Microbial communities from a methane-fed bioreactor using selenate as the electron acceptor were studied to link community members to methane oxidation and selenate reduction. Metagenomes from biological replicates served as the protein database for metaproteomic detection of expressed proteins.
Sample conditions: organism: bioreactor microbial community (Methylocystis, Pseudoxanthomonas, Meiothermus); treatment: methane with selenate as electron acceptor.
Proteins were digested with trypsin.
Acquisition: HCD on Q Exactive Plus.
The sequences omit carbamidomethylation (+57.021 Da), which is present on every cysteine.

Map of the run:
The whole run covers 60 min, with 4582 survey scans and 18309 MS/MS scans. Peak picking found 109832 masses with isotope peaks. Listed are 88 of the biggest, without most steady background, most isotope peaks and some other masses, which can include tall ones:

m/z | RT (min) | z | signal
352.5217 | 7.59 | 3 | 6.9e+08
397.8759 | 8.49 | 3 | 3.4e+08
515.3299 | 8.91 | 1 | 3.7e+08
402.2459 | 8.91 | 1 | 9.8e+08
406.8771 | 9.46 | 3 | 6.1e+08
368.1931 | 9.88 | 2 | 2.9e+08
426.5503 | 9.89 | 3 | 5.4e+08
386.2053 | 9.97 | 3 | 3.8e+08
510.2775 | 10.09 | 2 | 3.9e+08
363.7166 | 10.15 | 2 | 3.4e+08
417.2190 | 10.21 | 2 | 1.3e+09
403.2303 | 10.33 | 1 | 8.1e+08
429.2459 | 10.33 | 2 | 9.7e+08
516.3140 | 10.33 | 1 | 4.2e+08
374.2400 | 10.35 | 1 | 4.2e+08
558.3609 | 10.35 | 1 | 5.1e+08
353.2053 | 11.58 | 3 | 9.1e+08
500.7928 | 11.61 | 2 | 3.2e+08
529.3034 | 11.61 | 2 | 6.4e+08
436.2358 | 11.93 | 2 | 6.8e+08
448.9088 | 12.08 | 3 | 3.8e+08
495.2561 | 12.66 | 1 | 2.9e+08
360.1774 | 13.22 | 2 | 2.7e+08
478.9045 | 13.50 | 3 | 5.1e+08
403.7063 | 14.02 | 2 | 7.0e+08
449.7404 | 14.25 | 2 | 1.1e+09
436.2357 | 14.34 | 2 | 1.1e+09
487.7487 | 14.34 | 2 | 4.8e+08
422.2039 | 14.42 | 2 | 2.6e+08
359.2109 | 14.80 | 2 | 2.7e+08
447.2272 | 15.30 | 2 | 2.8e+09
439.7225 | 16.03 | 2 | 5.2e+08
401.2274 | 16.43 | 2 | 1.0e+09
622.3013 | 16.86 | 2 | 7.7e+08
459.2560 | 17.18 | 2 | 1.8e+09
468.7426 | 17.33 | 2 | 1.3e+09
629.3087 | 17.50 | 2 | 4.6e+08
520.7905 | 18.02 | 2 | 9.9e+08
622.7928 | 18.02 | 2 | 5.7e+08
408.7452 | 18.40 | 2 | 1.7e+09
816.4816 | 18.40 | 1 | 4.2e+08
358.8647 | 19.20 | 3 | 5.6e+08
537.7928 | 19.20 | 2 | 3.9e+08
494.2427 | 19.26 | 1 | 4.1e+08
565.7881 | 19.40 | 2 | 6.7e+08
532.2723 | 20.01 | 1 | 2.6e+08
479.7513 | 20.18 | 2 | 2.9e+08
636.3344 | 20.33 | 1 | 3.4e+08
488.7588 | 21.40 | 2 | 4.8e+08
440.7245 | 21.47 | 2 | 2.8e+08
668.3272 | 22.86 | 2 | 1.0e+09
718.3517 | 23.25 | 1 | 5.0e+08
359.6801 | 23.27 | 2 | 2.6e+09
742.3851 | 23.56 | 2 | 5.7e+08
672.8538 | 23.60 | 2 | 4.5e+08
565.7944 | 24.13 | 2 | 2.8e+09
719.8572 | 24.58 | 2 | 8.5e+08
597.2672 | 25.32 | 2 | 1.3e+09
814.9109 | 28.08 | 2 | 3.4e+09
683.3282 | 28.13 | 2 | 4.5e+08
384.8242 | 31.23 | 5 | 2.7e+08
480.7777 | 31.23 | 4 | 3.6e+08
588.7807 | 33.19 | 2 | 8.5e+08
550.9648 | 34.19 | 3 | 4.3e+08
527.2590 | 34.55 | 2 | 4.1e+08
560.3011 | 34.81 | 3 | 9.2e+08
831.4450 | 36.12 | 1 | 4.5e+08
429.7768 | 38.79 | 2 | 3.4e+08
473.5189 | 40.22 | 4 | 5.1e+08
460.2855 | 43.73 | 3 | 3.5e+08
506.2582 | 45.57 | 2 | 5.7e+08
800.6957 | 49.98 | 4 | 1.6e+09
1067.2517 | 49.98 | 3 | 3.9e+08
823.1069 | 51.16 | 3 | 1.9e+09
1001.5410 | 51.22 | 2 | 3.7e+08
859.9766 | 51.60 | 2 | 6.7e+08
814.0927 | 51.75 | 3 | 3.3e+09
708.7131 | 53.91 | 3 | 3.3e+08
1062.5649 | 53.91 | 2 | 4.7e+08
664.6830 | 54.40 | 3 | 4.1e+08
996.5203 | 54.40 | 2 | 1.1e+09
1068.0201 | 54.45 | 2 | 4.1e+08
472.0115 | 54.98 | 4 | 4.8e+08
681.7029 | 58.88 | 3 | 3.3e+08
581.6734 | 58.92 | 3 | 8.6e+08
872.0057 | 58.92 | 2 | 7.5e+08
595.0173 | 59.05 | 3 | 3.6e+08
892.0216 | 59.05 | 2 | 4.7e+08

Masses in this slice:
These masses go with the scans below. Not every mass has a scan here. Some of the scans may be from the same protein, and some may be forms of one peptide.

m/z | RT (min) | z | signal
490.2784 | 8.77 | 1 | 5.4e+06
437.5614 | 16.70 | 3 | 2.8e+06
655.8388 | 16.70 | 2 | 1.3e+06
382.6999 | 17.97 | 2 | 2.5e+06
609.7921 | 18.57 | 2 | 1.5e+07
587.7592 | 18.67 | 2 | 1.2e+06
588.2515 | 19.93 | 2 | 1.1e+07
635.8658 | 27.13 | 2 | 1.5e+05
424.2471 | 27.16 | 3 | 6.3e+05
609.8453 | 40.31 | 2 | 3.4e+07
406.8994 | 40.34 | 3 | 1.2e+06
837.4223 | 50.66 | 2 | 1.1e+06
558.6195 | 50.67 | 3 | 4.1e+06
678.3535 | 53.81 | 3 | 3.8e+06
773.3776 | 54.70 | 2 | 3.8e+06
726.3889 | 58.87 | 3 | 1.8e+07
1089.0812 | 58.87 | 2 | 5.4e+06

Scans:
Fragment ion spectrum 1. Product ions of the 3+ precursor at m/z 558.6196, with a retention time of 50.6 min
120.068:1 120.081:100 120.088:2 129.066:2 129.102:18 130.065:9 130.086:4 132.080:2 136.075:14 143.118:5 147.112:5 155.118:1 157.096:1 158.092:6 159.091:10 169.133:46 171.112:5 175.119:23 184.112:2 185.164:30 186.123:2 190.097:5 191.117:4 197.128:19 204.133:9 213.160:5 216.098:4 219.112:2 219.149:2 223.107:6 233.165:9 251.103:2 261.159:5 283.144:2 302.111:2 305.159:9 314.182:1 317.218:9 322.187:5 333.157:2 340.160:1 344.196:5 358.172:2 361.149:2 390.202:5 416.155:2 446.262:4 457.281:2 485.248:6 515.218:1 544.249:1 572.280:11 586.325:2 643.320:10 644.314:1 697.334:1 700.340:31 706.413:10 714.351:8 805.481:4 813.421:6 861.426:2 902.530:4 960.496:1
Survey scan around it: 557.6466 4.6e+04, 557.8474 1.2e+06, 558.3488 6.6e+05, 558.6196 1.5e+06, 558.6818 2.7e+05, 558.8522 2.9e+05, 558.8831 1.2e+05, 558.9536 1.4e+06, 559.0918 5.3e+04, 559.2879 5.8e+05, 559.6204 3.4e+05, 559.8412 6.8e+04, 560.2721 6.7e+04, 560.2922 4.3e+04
Matches:
1. KNDWVAFLGASYFR: 99%
Peak assignments: 120.081: Imm-F; 129.066: int. GA; 136.075: Imm-Y; 143.118: int. VA-28; 158.092: y1-17; 159.091: Imm-W; 171.112: int. VA; 175.119: y1; 191.117: int. AF-28; 216.098: int. GAS; 219.112: int. AF; 223.107: int. SY-28; 233.165: int. FL-28; 251.103: int. SY; 261.159: int. FL; 302.111: int. DW; 305.159: y2-17; 322.187: y2; 340.160: b3-18; 358.172: b3; 416.155: int. NDW; 485.248: y3; 544.249: b4; 572.280: y4; 643.320: b5; 697.334: b6-17; 700.340: y6; 714.351: b6; 813.421: y7; 861.426: b7; 960.496: y8

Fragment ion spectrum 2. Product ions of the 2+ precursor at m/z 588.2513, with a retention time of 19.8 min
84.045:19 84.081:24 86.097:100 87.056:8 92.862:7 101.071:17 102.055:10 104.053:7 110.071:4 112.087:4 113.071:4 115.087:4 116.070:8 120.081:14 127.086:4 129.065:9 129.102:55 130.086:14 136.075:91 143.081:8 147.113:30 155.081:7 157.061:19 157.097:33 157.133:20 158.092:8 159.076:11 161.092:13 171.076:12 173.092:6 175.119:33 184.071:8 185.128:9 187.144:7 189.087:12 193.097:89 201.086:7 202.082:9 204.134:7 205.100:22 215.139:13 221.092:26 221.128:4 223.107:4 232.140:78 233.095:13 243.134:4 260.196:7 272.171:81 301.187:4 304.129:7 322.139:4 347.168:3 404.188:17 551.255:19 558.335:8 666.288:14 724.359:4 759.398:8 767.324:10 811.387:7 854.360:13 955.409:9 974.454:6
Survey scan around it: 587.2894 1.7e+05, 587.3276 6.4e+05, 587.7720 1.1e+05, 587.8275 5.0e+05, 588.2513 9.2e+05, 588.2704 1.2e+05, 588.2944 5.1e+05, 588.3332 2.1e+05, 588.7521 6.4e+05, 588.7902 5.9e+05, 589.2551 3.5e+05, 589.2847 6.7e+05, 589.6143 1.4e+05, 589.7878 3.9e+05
Matches:
1. GYTSTDFGN[Deamidated]GR: 65%
2. GYSTTDFGN[Deamidated]GR: 10%
3. other: 25%
The peaks leave doubt about the order of one residue pair.
Peak assignments (first sequence): 112.087: Imm-R-17; 120.081: Imm-F; 136.075: Imm-Y; 158.092: y1-17; 175.119: y1; 193.097: a2; 221.092: b2; 232.140: y2; 304.129: b3-18; 322.139: b3; 347.168: y3; 404.188: y4; 551.255: y5; 666.288: y6; 767.324: y7; 854.360: y8; 955.409: y9

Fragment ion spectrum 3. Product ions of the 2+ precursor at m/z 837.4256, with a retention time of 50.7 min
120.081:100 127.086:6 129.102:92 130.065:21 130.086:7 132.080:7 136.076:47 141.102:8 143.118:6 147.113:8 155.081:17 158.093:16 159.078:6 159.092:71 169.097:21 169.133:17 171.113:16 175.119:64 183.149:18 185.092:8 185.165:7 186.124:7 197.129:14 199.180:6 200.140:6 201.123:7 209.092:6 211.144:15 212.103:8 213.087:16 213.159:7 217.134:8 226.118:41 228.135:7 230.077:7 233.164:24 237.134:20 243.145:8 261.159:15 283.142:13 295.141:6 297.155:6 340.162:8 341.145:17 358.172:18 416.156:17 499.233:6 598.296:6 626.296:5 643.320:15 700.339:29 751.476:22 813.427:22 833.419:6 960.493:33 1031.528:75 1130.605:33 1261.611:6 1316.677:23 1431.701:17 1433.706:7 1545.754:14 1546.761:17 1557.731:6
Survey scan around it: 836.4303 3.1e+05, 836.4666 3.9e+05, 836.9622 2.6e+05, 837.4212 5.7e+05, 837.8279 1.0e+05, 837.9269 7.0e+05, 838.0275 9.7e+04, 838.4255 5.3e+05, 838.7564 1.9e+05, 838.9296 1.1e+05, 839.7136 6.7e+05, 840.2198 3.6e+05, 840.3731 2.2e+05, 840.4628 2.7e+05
Same neutral mass as scan 1, at another charge and at about the same time. Shared peaks include that scan's b3, b5, y1, y6, y7 and y8.
Matches:
1. KNDWVAFLGASYFR: 99%
Peak assignments: 120.081: Imm-F; 136.076: Imm-Y; 143.118: int. VA-28; 158.093: y1-17; 159.078: int. AS; 159.092: Imm-W; 171.113: int. VA; 175.119: y1; 226.118: b2-17; 230.077: int. ND; 233.164: int. FL-28; 243.145: b2; 261.159: int. FL; 340.162: b3-18; 341.145: b3-17; 358.172: b3; 416.156: int. NDW; 626.296: b5-17; 643.320: b5; 700.339: y6; 813.427: y7; 960.493: y8; 1031.528: b9; 1130.605: y10; 1316.677: y11; 1431.701: y12; 1545.754: y13; 1546.761: y13+i

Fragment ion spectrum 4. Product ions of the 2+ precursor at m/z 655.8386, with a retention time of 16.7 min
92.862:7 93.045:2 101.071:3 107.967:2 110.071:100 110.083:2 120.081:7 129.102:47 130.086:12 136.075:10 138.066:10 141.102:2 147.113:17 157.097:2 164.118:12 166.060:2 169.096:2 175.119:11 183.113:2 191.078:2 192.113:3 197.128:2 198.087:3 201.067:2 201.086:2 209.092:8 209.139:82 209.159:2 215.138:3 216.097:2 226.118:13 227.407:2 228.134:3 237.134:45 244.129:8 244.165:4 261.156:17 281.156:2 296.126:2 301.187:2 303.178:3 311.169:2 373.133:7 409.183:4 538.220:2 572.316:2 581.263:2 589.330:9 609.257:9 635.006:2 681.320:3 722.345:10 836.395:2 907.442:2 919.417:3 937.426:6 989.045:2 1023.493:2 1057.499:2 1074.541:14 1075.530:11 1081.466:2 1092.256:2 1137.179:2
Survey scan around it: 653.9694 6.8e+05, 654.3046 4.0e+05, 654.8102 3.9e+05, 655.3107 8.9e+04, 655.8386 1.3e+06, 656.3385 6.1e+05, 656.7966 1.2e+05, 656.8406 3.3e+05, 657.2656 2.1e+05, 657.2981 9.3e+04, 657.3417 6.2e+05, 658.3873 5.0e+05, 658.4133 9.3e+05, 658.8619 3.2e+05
Matches:
1. HVGDEAIGGTLNK: 99%
Peak assignments: 110.071: Imm-H; 129.102: y1-18; 130.086: y1-17; 147.113: y1; 157.097: int. VG; 197.128: int. TL-18; 198.087: int. GGT-18; 201.086: int. EA; 209.139: a2; 215.138: int. TL; 216.097: int. GGT; 228.134: int. LN; 237.134: b2; 244.129: y2-17; 261.156: y2; 296.126: b6-18^2; 373.133: int. GDEA; 409.183: b4; 538.220: b5; 581.263: a6; 589.330: y6; 609.257: b6; 722.345: b7; 836.395: b9; 1074.541: y11

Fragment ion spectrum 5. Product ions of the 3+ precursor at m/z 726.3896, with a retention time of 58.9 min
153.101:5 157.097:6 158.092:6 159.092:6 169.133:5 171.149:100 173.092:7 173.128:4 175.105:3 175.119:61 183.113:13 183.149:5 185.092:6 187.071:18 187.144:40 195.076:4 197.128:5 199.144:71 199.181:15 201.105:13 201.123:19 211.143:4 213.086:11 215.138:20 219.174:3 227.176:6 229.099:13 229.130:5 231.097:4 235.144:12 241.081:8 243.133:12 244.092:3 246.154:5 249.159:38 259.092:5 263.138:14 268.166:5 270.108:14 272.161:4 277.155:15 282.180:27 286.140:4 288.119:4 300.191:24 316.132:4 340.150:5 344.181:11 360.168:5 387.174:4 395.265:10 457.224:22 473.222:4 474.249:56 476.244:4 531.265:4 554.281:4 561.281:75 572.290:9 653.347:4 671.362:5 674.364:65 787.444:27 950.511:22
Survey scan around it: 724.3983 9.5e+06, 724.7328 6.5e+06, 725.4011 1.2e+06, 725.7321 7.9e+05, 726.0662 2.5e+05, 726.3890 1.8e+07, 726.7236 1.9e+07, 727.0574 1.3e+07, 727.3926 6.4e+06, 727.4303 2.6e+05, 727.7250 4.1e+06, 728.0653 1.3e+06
Matches:
1. VVTIEEVGETAVYLLSPMAR: 99%
Peak assignments: 157.097: int. VG; 158.092: y1-17; 171.149: a2; 173.092: int. TA; 173.128: int. VT-28; 175.119: y1; 183.113: int. VT-18; 185.092: int. SP; 187.071: int. GE; 187.144: int. TI-28; 197.128: int. TI-18; 199.144: b2; 199.181: int. LL-28; 201.105: int. PM-28; 201.123: int. VT; 213.086: int. ET-18; 215.138: int. TI; 227.176: int. LL; 229.099: int. PM; 229.130: y2-17; 231.097: int. ET; 235.144: int. VY-28; 241.081: int. EE-18; 243.133: int. IE; 246.154: y2; 249.159: int. YL-28; 259.092: int. EE; 263.138: int. VY; 270.108: int. GET-18; 272.161: int. TAV; 277.155: int. YL; 282.180: b3-18; 286.140: int. EVG; 288.119: int. GET; 300.191: b3; 316.132: int. SPM; 344.181: int. TIE; 360.168: y3-17; 395.265: b4-18; 457.224: y4-17; 473.222: int. TIEE; 474.249: y4; 561.281: y5; 653.347: b6-18; 671.362: b6; 674.364: y6; 787.444: y7; 950.511: y8

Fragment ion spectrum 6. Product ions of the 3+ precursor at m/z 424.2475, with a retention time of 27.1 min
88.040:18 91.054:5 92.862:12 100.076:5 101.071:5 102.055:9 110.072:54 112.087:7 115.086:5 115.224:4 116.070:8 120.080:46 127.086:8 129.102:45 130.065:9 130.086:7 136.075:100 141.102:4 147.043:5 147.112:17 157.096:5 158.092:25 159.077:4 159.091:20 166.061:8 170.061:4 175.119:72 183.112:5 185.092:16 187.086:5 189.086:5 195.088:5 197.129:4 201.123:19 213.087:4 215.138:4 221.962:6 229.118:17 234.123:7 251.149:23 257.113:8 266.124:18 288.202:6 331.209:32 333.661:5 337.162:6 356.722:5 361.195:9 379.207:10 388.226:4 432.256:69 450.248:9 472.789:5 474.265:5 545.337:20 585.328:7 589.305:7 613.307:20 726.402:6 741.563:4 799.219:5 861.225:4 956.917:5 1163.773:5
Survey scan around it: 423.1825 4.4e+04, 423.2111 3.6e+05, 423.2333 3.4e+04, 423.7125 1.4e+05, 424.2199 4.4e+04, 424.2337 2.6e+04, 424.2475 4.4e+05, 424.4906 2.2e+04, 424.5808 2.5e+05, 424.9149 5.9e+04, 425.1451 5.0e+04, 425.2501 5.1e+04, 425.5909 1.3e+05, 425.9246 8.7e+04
Matches:
1. IHQAYLLTGVR: 99%
Peak assignments: 101.071: Imm-Q; 110.072: Imm-H; 112.087: Imm-R-17; 129.102: int. GV-28; 136.075: Imm-Y; 157.096: int. GV; 158.092: y1-17; 159.077: int. TG; 175.119: y1; 197.129: int. LT-18; 215.138: int. LT; 251.149: b2; 266.124: int. HQ; 331.209: y3; 337.162: int. HQA; 361.195: b3-18; 379.207: b3; 432.256: y4; 450.248: b4; 545.337: y5; 613.307: b5; 726.402: b6

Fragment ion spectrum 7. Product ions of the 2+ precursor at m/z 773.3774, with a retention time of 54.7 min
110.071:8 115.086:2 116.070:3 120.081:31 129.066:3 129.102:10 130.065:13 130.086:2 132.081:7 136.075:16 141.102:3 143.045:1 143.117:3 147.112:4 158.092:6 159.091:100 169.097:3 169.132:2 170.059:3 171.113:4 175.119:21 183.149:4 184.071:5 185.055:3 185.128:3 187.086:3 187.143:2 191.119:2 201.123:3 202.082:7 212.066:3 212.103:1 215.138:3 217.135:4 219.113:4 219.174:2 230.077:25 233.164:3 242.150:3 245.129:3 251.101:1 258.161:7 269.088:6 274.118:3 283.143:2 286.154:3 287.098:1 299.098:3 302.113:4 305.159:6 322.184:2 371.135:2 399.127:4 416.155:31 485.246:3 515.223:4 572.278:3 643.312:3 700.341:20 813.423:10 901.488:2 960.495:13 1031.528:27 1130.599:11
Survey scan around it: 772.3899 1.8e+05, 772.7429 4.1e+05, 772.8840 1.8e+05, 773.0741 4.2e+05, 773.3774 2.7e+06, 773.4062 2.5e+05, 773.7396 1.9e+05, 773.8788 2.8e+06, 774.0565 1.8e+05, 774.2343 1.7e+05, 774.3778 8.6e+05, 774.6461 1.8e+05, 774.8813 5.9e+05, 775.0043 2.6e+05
Relative to scan 3, the neutral mass is about 128.10 Da lighter. Shared peaks include that scan's y1, y6, y7, y8 and y10. Shifted by that mass: that scan's b3 to 230.077 (b2 here), b5 to 515.223 (b4 here).
Matches:
1. NDWVAFLGASYFR: 99%
Peak assignments: 120.081: Imm-F; 129.066: int. GA; 136.075: Imm-Y; 143.117: int. VA-28; 158.092: y1-17; 159.091: Imm-W; 171.113: int. VA; 175.119: y1; 191.119: int. AF-28; 202.082: a2; 212.066: b2-18; 219.113: int. AF; 230.077: b2; 242.150: int. LGA; 251.101: int. SY; 258.161: int. WV-28; 274.118: int. DW-28; 286.154: int. WV; 302.113: int. DW; 305.159: y2-17; 322.184: y2; 399.127: b3-17; 416.155: b3; 485.246: y3; 515.223: b4; 572.278: y4; 643.312: y5; 700.341: y6; 813.423: y7; 960.495: y8; 1031.528: y9; 1130.599: y10

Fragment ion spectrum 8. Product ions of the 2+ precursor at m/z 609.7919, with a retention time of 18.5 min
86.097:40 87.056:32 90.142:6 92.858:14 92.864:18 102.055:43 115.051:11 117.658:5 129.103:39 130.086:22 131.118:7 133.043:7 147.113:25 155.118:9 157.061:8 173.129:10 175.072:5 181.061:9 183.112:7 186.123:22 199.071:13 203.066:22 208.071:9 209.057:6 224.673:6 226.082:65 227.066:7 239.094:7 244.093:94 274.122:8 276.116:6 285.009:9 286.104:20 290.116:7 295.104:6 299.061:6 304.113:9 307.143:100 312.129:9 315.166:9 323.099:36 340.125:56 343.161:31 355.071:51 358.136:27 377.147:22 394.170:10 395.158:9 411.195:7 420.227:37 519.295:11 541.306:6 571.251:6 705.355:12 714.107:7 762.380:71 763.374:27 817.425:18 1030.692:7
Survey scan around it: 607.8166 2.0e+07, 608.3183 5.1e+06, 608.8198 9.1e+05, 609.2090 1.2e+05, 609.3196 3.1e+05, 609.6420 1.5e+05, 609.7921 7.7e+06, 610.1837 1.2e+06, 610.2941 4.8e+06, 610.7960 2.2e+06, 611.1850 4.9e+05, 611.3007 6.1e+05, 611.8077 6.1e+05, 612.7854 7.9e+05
Matches:
1. ENNVGGEVLCK: 99%
Peak assignments: 86.097: Imm-L/I; 87.056: Imm-N; 102.055: a1; 115.051: int. GG; 129.103: y1-18; 130.086: y1-17; 133.043: Imm-C(cam); 147.113: y1; 226.082: b2-18; 227.066: b2-17; 244.093: b2; 274.122: int. LC; 290.116: y2-17; 307.143: y2; 340.125: b3-18; 343.161: int. VGGE; 358.136: b3; 420.227: y3; 519.295: y4; 571.251: b6; 705.355: y6; 762.380: y7

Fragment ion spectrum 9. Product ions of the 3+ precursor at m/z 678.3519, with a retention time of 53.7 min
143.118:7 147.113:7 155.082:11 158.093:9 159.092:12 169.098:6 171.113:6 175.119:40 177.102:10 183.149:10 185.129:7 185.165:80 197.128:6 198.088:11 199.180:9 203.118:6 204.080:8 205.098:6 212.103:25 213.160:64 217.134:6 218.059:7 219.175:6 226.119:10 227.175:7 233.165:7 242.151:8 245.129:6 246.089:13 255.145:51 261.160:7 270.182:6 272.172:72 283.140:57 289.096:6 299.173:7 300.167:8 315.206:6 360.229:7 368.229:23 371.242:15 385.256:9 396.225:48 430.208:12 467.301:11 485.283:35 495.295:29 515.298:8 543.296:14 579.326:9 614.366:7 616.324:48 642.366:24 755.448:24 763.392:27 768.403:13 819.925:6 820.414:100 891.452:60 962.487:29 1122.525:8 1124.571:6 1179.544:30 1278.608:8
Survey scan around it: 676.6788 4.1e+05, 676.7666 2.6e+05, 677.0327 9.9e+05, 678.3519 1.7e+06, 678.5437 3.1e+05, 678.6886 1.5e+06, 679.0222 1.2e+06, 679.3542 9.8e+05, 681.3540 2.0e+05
Matches:
1. LVFPGGALLGCGAGFMNVPR: 99%
Peak assignments: 143.118: int. LG-28; 155.082: int. PG; 158.093: y1-17; 171.113: int. LG; 175.119: y1; 177.102: int. GF-28; 185.129: int. AL; 185.165: a2; 197.128: int. VP; 199.180: int. LL-28; 205.098: int. GF; 212.103: int. PGG; 213.160: b2; 217.134: int. FP-28; 218.059: int. GC; 227.175: int. LL; 242.151: int. GAL; 245.129: int. FP; 246.089: int. MN; 255.145: y2-17; 272.172: y2; 283.140: int. PGGA; 289.096: int. CGA; 299.173: int. GGAL; 360.229: b3; 371.242: y3; 396.225: int. PGGAL; 485.283: y4; 614.366: a7; 616.324: y5; 642.366: b7; 755.448: b8; 763.392: y6; 820.414: y7; 891.452: y8; 1278.608: y12

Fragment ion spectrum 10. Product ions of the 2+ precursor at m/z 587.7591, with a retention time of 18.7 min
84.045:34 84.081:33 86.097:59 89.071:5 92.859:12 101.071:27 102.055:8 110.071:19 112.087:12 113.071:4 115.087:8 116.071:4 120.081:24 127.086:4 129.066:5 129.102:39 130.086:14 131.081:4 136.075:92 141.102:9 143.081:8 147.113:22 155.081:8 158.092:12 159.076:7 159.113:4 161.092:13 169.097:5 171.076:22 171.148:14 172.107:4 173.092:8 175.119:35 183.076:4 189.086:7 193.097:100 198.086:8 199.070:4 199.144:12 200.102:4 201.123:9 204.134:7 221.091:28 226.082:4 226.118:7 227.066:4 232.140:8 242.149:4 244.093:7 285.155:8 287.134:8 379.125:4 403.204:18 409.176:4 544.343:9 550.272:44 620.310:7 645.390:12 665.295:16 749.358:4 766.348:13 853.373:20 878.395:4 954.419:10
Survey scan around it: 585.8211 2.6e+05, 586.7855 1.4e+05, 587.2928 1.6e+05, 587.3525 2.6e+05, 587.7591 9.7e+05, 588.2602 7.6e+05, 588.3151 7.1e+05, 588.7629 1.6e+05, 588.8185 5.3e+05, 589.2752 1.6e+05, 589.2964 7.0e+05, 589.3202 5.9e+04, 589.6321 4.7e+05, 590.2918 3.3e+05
Matches:
1. GYSTTDFGNGR: 98%
Peak assignments: 112.087: Imm-R-17; 120.081: Imm-F; 136.075: Imm-Y; 158.092: y1-17; 161.092: int. ST-28; 171.076: int. ST-18; 175.119: y1; 189.086: int. ST; 193.097: a2; 221.091: b2; 232.140: y2; 403.204: y4; 409.176: b4; 550.272: y5; 665.295: y6; 766.348: y7; 954.419: y9

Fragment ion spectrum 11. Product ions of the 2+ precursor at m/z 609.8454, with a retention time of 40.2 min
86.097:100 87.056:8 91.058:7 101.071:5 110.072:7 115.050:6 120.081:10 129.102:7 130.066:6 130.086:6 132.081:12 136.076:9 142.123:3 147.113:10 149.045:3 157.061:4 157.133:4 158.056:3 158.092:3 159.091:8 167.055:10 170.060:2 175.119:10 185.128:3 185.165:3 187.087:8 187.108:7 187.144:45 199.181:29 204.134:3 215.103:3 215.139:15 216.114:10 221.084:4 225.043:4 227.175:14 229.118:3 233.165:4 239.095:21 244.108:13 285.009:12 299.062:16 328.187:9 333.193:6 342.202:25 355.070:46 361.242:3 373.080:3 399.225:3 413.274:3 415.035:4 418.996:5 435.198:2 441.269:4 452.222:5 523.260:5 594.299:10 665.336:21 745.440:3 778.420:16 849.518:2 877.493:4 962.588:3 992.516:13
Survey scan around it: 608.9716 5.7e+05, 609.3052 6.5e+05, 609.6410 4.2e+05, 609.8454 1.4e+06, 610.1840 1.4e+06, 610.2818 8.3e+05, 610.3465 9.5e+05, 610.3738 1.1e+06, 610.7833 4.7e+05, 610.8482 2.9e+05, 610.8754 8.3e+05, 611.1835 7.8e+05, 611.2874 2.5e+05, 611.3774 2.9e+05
Matches:
1. ILDVIAAAGGYR: 99%
Peak assignments: 86.097: Imm-L/I; 87.056: int. GG-28; 115.050: int. GG; 136.076: Imm-Y; 157.133: int. IA-28; 158.092: y1-17; 175.119: y1; 185.128: int. IA; 187.108: int. DV-28; 199.181: a2; 215.103: int. DV; 227.175: b2; 229.118: int. LD; 328.187: int. LDV; 342.202: b3; 399.225: int. DVIA; 413.274: a4; 435.198: y4-17; 441.269: b4; 452.222: y4; 523.260: y5; 594.299: y6; 665.336: y7; 778.420: y8; 877.493: y9; 992.516: y10

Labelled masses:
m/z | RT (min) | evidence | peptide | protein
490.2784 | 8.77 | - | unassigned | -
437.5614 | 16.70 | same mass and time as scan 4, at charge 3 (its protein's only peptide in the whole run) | HVGDEAIGGTLNK | Heavy metal translocating P-type ATPase (A0ABX6EQ97) (rests on one peptide)
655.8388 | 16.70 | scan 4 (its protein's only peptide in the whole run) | HVGDEAIGGTLNK | Heavy metal translocating P-type ATPase (A0ABX6EQ97) (rests on one peptide)
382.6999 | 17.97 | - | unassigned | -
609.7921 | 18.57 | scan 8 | ENNVGGEVLCK | rpsH
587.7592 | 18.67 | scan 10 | GYSTTDFGNGR | rpsH
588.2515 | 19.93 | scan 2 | GYTSTDFGN[Deamidated]GR (uncertain) | -
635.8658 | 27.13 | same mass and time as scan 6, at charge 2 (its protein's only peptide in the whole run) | IHQAYLLTGVR | dnaX (rests on one peptide)
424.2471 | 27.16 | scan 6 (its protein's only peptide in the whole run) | IHQAYLLTGVR | dnaX (rests on one peptide)
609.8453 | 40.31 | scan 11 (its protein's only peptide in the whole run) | ILDVIAAAGGYR | Capsular polysaccharide biosynthesis protein (A0A9W6GR89) (rests on one peptide)
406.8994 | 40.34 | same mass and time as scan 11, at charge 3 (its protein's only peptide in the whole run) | ILDVIAAAGGYR | Capsular polysaccharide biosynthesis protein (A0A9W6GR89) (rests on one peptide)
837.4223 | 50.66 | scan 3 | KNDWVAFLGASYFR | mdoD
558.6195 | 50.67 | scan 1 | KNDWVAFLGASYFR | mdoD
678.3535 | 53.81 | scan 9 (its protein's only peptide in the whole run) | LVFPGGALLGCGAGFMNVPR | etf (rests on one peptide)
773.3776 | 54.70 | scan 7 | NDWVAFLGASYFR | mdoD
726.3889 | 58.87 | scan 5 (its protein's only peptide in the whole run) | VVTIEEVGETAVYLLSPMAR | a variant or close relative of Enoyl-[acyl-carrier-protein] reductase [NADH] (A0A9W6LQZ6) (rests on one peptide)
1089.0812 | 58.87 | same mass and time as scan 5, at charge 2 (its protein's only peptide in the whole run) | VVTIEEVGETAVYLLSPMAR | a variant or close relative of Enoyl-[acyl-carrier-protein] reductase [NADH] (A0A9W6LQZ6) (rests on one peptide)

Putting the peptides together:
- Scans 1, 3 and 7: 2 peptides of Glucan biosynthesis protein D (mdoD, A0A9W6LSV8, Methylocystis echinoides). These scans cover residues 170-183 of its 528 residues.
- Scans 8 and 10: 2 peptides of Small ribosomal subunit protein uS8 (rpsH, A0A9W6GX06, Methylocystis echinoides). These scans cover residues 48-58 and 120-130 of its 132 residues.